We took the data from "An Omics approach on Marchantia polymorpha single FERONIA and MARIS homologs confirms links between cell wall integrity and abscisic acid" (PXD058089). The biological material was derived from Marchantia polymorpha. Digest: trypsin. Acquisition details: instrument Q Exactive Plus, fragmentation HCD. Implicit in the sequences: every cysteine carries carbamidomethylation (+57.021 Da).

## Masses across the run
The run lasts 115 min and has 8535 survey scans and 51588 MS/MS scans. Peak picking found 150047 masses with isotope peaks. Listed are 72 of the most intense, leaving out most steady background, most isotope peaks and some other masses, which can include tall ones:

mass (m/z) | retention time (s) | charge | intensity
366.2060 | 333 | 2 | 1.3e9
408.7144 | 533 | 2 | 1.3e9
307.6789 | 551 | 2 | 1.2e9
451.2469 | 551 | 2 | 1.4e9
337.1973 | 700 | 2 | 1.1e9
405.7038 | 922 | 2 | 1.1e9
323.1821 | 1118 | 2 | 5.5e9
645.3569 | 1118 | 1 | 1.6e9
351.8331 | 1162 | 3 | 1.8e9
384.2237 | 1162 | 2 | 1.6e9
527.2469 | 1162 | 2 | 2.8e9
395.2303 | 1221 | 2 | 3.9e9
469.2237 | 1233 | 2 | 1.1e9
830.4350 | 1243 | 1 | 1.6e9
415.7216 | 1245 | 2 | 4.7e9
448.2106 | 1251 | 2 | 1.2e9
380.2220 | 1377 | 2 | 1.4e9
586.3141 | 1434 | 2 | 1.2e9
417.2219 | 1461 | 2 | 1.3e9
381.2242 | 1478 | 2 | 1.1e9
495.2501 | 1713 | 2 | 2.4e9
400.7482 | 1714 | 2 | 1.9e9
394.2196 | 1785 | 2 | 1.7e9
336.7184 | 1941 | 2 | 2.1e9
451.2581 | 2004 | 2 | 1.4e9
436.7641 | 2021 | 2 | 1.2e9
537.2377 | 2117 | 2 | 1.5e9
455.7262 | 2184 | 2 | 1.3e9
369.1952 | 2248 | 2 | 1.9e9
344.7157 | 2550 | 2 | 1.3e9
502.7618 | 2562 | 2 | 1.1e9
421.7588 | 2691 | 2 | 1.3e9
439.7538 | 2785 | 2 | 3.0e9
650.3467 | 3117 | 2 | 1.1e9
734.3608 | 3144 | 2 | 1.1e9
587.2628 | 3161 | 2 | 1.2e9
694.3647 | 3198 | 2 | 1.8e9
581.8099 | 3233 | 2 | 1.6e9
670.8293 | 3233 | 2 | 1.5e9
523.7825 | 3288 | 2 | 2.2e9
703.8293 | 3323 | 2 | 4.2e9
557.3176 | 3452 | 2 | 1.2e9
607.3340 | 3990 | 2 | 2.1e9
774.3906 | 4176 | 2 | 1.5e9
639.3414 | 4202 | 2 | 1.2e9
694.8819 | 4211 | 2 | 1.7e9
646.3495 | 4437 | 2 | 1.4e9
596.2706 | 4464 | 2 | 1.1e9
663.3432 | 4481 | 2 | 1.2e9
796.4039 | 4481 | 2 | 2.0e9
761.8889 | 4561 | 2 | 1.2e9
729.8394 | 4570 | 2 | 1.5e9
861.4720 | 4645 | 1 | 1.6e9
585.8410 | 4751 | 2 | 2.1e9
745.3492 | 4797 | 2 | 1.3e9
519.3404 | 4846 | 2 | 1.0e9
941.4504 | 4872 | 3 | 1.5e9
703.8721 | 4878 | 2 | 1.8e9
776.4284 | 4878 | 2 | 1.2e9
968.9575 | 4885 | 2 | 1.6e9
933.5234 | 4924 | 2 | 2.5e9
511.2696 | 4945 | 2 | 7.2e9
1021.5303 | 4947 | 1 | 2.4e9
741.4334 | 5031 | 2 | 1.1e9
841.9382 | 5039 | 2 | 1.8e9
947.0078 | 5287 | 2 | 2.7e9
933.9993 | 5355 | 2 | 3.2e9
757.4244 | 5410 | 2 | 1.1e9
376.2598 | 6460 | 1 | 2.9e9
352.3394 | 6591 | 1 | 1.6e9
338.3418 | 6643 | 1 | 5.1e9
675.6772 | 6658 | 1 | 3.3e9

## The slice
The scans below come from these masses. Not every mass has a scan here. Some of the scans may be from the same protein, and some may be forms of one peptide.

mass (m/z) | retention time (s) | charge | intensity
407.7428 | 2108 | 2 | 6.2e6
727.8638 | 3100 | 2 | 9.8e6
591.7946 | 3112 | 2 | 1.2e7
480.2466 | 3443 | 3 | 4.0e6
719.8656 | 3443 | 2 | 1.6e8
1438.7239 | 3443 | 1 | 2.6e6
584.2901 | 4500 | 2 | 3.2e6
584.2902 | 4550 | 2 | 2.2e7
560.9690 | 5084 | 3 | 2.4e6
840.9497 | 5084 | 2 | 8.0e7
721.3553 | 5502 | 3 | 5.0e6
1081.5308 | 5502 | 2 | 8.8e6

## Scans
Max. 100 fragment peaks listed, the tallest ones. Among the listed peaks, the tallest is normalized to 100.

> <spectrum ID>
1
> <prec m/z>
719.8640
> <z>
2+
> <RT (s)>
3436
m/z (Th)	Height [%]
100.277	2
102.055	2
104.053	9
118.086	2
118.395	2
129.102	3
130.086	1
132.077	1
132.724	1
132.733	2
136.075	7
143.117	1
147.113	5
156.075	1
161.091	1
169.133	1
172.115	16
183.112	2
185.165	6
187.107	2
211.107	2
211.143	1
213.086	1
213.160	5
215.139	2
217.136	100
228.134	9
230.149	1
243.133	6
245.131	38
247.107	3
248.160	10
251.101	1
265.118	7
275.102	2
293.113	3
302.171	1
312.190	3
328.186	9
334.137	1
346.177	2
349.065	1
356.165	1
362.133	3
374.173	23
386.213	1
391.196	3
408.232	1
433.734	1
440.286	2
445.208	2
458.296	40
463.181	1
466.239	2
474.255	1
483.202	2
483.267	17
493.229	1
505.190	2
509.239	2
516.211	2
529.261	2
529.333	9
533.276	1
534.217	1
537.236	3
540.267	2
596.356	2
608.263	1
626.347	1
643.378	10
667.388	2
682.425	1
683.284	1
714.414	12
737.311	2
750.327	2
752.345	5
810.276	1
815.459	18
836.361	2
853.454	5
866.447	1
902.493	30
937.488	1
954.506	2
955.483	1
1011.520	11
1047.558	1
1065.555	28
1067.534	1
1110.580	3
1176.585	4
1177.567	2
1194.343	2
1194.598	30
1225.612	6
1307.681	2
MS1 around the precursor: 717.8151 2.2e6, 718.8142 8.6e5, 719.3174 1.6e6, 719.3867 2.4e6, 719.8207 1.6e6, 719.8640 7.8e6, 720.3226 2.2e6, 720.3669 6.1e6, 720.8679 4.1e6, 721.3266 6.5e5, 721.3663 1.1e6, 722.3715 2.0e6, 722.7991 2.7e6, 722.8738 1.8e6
First choice: MIEYSTANAPLTK 99%
Peak annotations: a2 at 217.136 | y4 at 458.296 | b2 at 245.131 | y11 at 1194.598 | y9 at 902.493 | y10 at 1065.555 | b3 at 374.173 | y8 at 815.459 | y7 at 714.414 | y6 at 643.378 | y2 at 248.160 | immonium M at 104.053 | y5 at 529.333 | int. EY-CO at 265.118 | immonium Y at 136.075 | int. IE at 243.133 | y1 at 147.113 | y11-H2O at 1176.585 | y1-H2O at 129.102 | int. PLT at 312.190 | int. EY at 293.113 | b4 at 537.236 | a4 at 509.239 | int. LT at 215.139 | y12 at 1307.681 | y4-H2O at 440.286 | int. EY-H2O at 275.102 | y11-NH3 at 1177.567 | immonium E at 102.055 | a3 at 346.177 | b3-H2O at 356.165 | y1-NH3 at 130.086 | y10++ at 533.276 | y6-NH3 at 626.347 | int. YS at 251.101 | y8++ at 408.232 | y2-H2O at 230.149 | int. IEYS at 493.229 | int. PL at 211.143
Probably co-isolated: IVDVGTGEALPPNR (2+), giving b2 at 213.160 | b3 at 328.186 | y3 at 386.213 | y4 at 483.267 | y6 at 667.388 | y8 at 853.454 | y10 at 1011.520 | y12 at 1225.612

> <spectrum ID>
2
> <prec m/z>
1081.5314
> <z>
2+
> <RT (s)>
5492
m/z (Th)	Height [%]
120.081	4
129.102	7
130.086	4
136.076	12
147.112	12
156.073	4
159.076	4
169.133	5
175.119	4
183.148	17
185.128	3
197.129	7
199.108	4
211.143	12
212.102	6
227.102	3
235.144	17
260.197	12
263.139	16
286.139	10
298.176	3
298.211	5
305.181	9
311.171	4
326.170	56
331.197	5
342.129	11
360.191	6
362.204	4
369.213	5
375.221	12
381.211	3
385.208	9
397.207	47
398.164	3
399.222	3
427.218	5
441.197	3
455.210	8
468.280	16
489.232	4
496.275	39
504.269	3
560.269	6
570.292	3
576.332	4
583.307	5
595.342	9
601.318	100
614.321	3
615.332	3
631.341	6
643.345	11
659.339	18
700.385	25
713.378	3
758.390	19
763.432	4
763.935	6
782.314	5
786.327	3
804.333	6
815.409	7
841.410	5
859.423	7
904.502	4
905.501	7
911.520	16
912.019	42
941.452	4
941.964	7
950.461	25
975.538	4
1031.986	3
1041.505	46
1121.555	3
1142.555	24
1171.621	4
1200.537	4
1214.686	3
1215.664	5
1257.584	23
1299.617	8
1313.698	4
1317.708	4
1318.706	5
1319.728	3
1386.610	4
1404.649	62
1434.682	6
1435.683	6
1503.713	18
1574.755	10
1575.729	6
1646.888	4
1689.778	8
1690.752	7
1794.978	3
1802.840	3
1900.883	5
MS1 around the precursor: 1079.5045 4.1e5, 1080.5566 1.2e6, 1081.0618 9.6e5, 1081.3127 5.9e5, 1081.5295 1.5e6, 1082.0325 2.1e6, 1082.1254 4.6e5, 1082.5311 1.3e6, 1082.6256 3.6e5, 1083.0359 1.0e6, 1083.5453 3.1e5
First choice: VYPLDAVFDTPEDVPEDIK 99%
Peak annotations: y5 at 601.318 | y12 at 1404.649 | int. PLD at 326.170 | int. PLDA at 397.207 | y9 at 1041.505 | int. PLDAV at 496.275 | y6 at 700.385 | y17++ at 950.461 | y10 at 1142.555 | y11 at 1257.584 | b6 at 659.339 | y13 at 1503.713 | int. PL-CO at 183.148 | a2 at 235.144 | b2 at 263.139 | immonium Y at 136.076 | y1 at 147.112 | int. PL at 211.143 | y3 at 375.221 | y2 at 260.197 | int. PLDAVF at 643.345 | int. PED at 342.129 | int. DAV at 286.139 | y14 at 1574.755 | int. PEDI at 455.210 | y15 at 1689.778 | int. VP at 197.129 | y1-H2O at 129.102 | y7 at 815.409 | a6 at 631.341 | b3 at 360.191 | y5-H2O at 583.307 | int. VP-CO at 169.133 | int. YPLD at 489.232 | immonium F at 120.081 | y1-NH3 at 130.086 | int. TP at 199.108 | y17-H2O++ at 941.452 | y4 at 504.269 | b10 at 1121.555 | b5-H2O at 570.292 | int. PEDV at 441.197 | int. PE at 227.102 | int. LDAV at 399.222 | y18++ at 1031.986

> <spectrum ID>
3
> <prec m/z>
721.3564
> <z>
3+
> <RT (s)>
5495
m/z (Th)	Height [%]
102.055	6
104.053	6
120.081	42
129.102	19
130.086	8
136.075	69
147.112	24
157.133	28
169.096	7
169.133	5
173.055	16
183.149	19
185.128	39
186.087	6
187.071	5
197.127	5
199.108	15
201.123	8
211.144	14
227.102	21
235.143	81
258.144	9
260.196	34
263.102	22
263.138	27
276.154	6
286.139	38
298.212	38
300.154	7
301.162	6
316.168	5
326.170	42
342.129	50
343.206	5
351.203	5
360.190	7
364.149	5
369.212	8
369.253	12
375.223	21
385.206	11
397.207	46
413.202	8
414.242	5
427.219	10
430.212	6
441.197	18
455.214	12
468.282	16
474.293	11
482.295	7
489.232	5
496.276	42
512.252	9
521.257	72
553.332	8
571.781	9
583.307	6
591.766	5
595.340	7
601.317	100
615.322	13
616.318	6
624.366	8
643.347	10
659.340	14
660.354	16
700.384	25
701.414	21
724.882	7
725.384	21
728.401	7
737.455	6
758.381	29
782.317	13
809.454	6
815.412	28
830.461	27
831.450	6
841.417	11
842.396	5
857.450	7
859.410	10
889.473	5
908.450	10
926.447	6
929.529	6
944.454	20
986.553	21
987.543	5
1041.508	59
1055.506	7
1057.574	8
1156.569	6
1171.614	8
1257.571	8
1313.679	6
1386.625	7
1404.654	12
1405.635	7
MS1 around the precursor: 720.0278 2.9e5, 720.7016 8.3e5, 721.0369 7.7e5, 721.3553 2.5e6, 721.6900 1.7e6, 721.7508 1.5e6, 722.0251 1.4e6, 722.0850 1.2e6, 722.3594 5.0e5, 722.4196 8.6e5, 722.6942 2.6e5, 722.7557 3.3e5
The same neutral mass as scan 2, at another charge and at about the same time. Recurring here: that scan's y2, y3, y5, y6, y7, y9, y11 and y12.
First choice: VYPLDAVFDTPEDVPEDIK 99%
Peak annotations: y5 at 601.317 | a2 at 235.143 | y9++ at 521.257 | immonium Y at 136.075 | y9 at 1041.508 | int. PED at 342.129 | int. PLDA at 397.207 | int. PLDAV at 496.276 | int. PLD at 326.170 | immonium F at 120.081 | int. DAV at 286.139 | y2 at 260.196 | y7 at 815.412 | b2 at 263.138 | y6 at 700.384 | y1 at 147.112 | int. FD at 263.102 | y3 at 375.223 | int. PE at 227.102 | y8 at 944.454 | y1-H2O at 129.102 | int. PL-CO at 183.149 | int. PEDV at 441.197 | int. TP at 199.108 | b6 at 659.340 | int. PL at 211.144 | int. PEDI at 455.214 | y12 at 1404.654 | int. PLDAVF at 643.347 | y9-H2O++ at 512.252 | y10++ at 571.781 | y11 at 1257.571 | y1-NH3 at 130.086 | int. LDA at 300.154 | b3 at 360.190 | immonium E at 102.055 | y5++ at 301.162 | y5-H2O at 583.307 | y8-H2O at 926.447 | int. VP-CO at 169.133 | int. DA at 187.071 | int. YPLD at 489.232 | int. FDT at 364.149 | int. VP at 197.127
Probably co-isolated: ALLAPASLIAANAGVEGAVVVEK (3+), giving b2 at 185.128 | y2 at 276.154 | b3 at 298.212 | y4 at 474.293 | b7 at 624.366 | y7 at 701.414 | b8 at 737.455 | y8 at 830.461 | y9 at 929.529 | y10 at 986.553

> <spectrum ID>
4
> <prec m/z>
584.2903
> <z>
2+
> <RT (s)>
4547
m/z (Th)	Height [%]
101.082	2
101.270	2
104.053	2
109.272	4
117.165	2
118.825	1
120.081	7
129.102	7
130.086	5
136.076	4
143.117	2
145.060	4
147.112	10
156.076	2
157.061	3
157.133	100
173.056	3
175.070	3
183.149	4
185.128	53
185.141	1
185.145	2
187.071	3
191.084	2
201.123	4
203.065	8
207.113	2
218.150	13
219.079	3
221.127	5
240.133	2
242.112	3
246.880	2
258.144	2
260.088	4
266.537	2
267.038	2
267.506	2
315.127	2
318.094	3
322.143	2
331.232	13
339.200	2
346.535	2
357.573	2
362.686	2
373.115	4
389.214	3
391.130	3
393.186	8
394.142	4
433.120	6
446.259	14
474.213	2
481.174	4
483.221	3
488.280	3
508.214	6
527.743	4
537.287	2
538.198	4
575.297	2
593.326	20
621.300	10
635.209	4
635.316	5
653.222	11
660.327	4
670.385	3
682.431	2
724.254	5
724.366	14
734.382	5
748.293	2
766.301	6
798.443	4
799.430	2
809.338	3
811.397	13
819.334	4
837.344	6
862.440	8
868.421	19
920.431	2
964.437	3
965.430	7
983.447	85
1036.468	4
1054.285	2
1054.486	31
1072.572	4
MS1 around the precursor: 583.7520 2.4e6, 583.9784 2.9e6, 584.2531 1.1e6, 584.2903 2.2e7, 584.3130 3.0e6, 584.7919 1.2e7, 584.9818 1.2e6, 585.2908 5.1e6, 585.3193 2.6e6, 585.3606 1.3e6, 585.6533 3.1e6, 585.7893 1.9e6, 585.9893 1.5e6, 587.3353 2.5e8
First choice: LAN(deam)GSMFDIAK 99%
Peak annotations: a2 at 157.133 | y9 at 983.447 | b2 at 185.128 | y10 at 1054.486 | y5 at 593.326 | y8 at 868.421 | y6 at 724.366 | y4 at 446.259 | y2 at 218.150 | y3 at 331.232 | y7 at 811.397 | y1 at 147.112 | y1-H2O at 129.102 | immonium F at 120.081 | y9-H2O at 965.430 | b8 at 837.344 | y1-NH3 at 130.086 | int. GS at 145.060 | int. SMFD at 481.174 | y10++ at 527.743 | b8-H2O at 819.334 | int. MFD at 394.142 | y2-NH3 at 201.123 | int. N(deam)GS at 260.088 | y10-H2O at 1036.468 | y9-H2O++ at 483.221 | int. SM at 219.079 | int. N(deam)GSM at 391.130 | int. AN(deam) at 187.071 | int. N(deam)G at 173.056 | int. SM-CO at 191.084 | y6++ at 362.686 | immonium M at 104.053

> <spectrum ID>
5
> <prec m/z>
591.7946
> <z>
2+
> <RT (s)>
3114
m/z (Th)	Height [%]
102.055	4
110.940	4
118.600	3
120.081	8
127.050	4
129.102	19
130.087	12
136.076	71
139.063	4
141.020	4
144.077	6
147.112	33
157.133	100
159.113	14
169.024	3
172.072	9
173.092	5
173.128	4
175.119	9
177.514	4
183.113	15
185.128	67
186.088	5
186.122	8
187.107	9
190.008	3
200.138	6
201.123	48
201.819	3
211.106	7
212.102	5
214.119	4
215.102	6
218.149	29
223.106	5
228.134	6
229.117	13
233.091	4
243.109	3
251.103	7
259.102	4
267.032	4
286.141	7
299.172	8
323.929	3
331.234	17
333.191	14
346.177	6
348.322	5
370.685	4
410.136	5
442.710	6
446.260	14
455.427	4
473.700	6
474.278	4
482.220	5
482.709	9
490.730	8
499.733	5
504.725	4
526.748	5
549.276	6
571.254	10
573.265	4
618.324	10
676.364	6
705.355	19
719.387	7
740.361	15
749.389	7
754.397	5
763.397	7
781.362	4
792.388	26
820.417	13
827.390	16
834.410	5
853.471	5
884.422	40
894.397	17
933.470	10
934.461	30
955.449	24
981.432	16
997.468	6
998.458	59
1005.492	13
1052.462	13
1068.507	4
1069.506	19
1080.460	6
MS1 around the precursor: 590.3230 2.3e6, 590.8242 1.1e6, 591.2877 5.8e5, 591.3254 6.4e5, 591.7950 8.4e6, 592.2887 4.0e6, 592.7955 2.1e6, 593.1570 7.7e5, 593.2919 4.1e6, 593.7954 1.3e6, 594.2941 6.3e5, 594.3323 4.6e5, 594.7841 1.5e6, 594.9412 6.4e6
Compared with scan 4, this peptide measures about 15.01 Da heavier. The peaks in common include that scan's b2, y1, y2, y3 and y4. Moved by the same mass: that scan's y9 to 998.458, y10 to 1069.506.
First choice: LANGSM(ox)FDIAK 99%
Peak annotations: a2 at 157.133 | b2 at 185.128 | y9 at 998.458 | y2-NH3 at 201.123 | y8 at 884.422 | y1 at 147.112 | y9-CH4SO at 934.461 | y2 at 218.149 | y10 at 1069.506 | y1-H2O at 129.102 | y3 at 331.234 | y7 at 827.390 | y9-NH3 at 981.432 | y6 at 740.361 | y4 at 446.260 | y10-NH3 at 1052.462 | y10-CH4SO at 1005.492 | y8-CH4SO at 820.417 | int. DI at 229.117 | y1-NH3 at 130.087 | int. NG at 172.072 | b3 at 299.172 | immonium F at 120.081 | y9-H2O++ at 490.730 | y7-CH4SO at 763.397 | y6-CH4SO at 676.364 | y8++ at 442.710 | y2-H2O at 200.138 | int. NG-CO at 144.077 | int. M(ox)FD at 410.136 | int. AN at 186.088 | y9++ at 499.733 | int. NGS at 259.102 | y6++ at 370.685 | int. ANG at 243.109

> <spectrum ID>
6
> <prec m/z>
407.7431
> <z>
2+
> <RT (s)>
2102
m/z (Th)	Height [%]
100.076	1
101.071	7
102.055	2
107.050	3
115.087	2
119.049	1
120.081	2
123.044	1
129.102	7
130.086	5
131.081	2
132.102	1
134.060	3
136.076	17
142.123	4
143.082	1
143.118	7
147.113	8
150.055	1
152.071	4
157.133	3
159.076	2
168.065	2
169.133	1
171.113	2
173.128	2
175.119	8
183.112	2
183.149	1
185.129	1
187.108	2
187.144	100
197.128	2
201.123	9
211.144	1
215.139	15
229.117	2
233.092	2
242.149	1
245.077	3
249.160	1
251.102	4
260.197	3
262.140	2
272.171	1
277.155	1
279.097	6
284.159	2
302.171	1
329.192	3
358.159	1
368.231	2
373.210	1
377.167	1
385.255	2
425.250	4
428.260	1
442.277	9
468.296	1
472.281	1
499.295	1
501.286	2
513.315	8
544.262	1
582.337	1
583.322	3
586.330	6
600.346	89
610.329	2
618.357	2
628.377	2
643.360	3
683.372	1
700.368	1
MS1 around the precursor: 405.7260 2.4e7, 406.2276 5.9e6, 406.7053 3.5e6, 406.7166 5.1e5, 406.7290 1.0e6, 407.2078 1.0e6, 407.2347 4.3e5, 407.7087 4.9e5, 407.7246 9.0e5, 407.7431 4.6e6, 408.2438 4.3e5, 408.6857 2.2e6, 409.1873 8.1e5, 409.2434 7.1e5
First choice: TISAGPLR 98%
Peak annotations: a2 at 187.144 | y6 at 600.346 | b2 at 215.139 | y4 at 442.277 | int. IS at 201.123 | y5 at 513.315 | y1 at 175.119 | y4-NH3 at 425.250 | y6-NH3 at 583.322 | y3 at 385.255 | y3-NH3 at 368.231 | int. SA-CO at 131.081 | int. SA at 159.076 | int. IS-H2O at 183.112 | b2-H2O at 197.128 | b3-H2O at 284.159 | int. IS-CO at 173.128 | b4 at 373.210 | y6-H2O at 582.337 | int. PL-CO at 183.149 | b3 at 302.171 | int. PL at 211.144

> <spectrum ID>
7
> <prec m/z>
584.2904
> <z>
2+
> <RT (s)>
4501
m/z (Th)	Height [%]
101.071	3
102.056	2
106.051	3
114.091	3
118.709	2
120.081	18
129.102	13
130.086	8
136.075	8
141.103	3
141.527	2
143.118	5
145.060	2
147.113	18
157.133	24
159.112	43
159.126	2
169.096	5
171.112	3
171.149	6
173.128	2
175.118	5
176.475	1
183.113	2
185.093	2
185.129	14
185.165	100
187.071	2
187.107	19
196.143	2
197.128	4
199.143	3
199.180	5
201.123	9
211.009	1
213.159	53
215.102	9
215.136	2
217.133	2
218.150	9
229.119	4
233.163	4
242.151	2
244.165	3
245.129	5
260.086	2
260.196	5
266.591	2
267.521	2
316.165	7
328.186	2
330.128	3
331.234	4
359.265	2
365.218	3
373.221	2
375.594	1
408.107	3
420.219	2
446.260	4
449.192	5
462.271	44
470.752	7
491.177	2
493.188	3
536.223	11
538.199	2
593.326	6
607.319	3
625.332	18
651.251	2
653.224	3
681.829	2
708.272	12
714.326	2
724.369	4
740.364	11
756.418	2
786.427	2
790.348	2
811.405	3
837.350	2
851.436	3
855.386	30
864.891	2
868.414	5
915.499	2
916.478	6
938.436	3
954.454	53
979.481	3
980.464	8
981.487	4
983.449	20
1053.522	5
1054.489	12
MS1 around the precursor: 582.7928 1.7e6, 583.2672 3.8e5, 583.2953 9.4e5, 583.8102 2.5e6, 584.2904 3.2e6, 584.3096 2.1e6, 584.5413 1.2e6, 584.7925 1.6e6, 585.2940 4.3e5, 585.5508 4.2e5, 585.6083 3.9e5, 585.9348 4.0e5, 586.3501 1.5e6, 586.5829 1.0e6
Same precursor as scan 4. Shared peaks include scan 4's y3, y4, y5, y6, y7, y8, y9 and y10.
First choice: LAN(deam)GSMFDIAK 99%
Peak annotations: a2 at 157.133 | y9 at 983.449 | immonium F at 120.081 | y1 at 147.113 | b2 at 185.129 | y1-H2O at 129.102 | y10 at 1054.489 | y2-NH3 at 201.123 | y2 at 218.150 | y1-NH3 at 130.086 | y5 at 593.326 | y8 at 868.414 | y3 at 331.234 | y6 at 724.369 | y4 at 446.260 | y7 at 811.405 | int. N(deam)GS at 260.086 | b8 at 837.350

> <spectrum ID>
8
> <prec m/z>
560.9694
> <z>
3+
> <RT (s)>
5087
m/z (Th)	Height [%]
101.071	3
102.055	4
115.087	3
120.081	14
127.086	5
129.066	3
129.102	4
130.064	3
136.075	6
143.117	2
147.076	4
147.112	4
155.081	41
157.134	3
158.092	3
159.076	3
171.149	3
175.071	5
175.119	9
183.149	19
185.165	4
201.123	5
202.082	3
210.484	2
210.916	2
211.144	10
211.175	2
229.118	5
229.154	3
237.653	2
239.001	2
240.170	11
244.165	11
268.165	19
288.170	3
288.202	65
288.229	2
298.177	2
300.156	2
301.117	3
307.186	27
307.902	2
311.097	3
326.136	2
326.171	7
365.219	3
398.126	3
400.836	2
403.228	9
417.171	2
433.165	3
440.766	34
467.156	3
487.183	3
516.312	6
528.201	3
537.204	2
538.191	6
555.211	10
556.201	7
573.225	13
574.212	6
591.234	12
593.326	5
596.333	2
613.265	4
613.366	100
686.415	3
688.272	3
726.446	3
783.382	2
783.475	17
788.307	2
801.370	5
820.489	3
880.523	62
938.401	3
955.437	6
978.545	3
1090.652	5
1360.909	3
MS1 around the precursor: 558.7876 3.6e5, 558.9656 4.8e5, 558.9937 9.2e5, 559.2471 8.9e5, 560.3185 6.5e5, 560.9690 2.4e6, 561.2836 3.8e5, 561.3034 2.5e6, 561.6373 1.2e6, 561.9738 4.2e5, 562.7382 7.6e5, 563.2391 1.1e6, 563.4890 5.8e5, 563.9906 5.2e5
First choice: SSNGSSAPLPGLPIDLR 99%
Peak annotations: y5 at 613.366 | y2 at 288.202 | y8 at 880.523 | int. PG at 155.081 | y8++ at 440.766 | y5++ at 307.186 | int. PL-CO at 183.149 | int. LPG at 268.165 | y7 at 783.475 | b7-H2O at 573.225 | b7 at 591.234 | int. PL at 211.144 | y1 at 175.119 | y3 at 403.228 | int. PID at 326.171 | y4 at 516.312 | b11 at 955.437 | b7-NH3 at 574.212 | b9 at 801.370 | int. ID at 229.118 | int. PGLPID at 593.326 | int. PG-CO at 127.086 | b2 at 175.071 | int. ID-CO at 201.123 | y10 at 1090.652 | a2 at 147.076 | y6 at 726.446 | y1-NH3 at 158.092 | int. PLPG at 365.219 | int. SN at 202.082 | b5 at 433.165 | int. SA at 159.076 | y5-H2O++ at 298.177 | y5-NH3 at 596.333

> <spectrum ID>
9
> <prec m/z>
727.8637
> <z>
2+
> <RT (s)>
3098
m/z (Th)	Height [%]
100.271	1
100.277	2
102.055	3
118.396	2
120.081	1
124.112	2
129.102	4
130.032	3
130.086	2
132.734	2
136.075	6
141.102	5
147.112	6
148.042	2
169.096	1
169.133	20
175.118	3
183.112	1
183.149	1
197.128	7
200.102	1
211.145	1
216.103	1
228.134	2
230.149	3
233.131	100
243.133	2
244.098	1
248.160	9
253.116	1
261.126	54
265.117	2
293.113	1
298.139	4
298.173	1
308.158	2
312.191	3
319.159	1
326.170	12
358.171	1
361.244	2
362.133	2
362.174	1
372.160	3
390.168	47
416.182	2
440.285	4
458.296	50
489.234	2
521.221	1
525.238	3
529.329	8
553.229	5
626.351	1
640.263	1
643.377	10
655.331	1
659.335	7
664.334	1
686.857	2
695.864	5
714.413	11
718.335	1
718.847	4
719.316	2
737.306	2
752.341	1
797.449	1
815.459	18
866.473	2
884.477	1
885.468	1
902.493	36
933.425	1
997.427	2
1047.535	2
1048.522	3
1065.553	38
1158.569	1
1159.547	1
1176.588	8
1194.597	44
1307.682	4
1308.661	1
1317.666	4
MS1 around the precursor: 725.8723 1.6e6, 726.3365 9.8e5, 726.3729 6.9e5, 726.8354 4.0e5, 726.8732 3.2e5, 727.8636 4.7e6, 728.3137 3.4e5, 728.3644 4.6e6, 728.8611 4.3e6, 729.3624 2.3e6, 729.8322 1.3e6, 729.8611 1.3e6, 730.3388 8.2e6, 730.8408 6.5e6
Relative to scan 1, the neutral mass is about 16.00 Da heavier. Recurring here: scan 1's y5, y6, y7, y8, y9, y10, y11 and y12. Shifted by that mass: scan 1's b2 to 261.126, b3 to 390.168, b4 to 553.229.
First choice: M(ox)IEYSTANAPLTK 99%
Peak annotations: a2 at 233.131 | b2 at 261.126 | y4 at 458.296 | b3 at 390.168 | y11 at 1194.597 | y10 at 1065.553 | y9 at 902.493 | y8 at 815.459 | b3-CH4SO at 326.170 | y7 at 714.413 | y6 at 643.377 | y2 at 248.160 | y5 at 529.329 | y11-H2O at 1176.588 | b2-CH4SO at 197.128 | immonium Y at 136.075 | y1 at 147.112 | b4 at 553.229 | precursor-CH4SO++ at 695.864 | int. AP-CO at 141.102 | y4-H2O at 440.285 | y12 at 1307.682 | y1-H2O at 129.102 | b3-H2O at 372.160 | int. PLT at 312.191 | immonium E at 102.055 | y2-H2O at 230.149 | a4 at 525.238 | y10-NH3 at 1048.522 | b4-CH4SO at 489.234 | b9 at 997.427 | y10-H2O at 1047.535 | y1-NH3 at 130.086 | int. EY-CO at 265.117 | y3 at 361.244 | int. IE at 243.133 | int. PL-CO at 183.149 | y6-NH3 at 626.351 | int. AP at 169.096 | int. TANA at 358.171 | b9-CH4SO at 933.425 | y9-H2O at 884.477 | int. EY at 293.113 | b5 at 640.263 | y9-NH3 at 885.468 | a3 at 362.174 | int. PL at 211.145 | y8-H2O at 797.449

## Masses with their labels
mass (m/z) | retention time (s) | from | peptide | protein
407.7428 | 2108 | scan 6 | TISAGPLR | enoyl-[acyl-carrier-protein] reductase (NADH) (A0A176VQK6)
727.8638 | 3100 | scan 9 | M(ox)IEYSTANAPLTK | enoyl-[acyl-carrier-protein] reductase (NADH) (A0A176VQK6)
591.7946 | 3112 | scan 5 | LANGSM(ox)FDIAK | enoyl-[acyl-carrier-protein] reductase (NADH) (A0A176VQK6)
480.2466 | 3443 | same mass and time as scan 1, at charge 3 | MIEYSTANAPLTK | enoyl-[acyl-carrier-protein] reductase (NADH) (A0A176VQK6)
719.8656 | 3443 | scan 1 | MIEYSTANAPLTK | enoyl-[acyl-carrier-protein] reductase (NADH) (A0A176VQK6)
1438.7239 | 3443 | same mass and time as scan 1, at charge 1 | MIEYSTANAPLTK | enoyl-[acyl-carrier-protein] reductase (NADH) (A0A176VQK6)
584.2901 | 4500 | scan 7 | LAN(deam)GSMFDIAK | enoyl-[acyl-carrier-protein] reductase (NADH) (A0A176VQK6)
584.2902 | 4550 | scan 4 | LAN(deam)GSMFDIAK | enoyl-[acyl-carrier-protein] reductase (NADH) (A0A176VQK6)
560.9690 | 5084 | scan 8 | SSNGSSAPLPGLPIDLR | enoyl-[acyl-carrier-protein] reductase (NADH) (A0A176VQK6)
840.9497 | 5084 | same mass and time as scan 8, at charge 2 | SSNGSSAPLPGLPIDLR | enoyl-[acyl-carrier-protein] reductase (NADH) (A0A176VQK6)
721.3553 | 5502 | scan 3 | VYPLDAVFDTPEDVPEDIK | enoyl-[acyl-carrier-protein] reductase (NADH) (A0A176VQK6)
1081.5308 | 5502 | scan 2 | VYPLDAVFDTPEDVPEDIK | enoyl-[acyl-carrier-protein] reductase (NADH) (A0A176VQK6)

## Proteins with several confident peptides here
- Scans 1, 2, 3, 4, 5, 6, 7, 8 and 9: 5 peptides of enoyl-[acyl-carrier-protein] reductase (NADH) (AXG93_1630s1050, A0A176VQK6). These scans cover residues 82-98, 171-200, 327-334 and 347-359 of its 412 residues.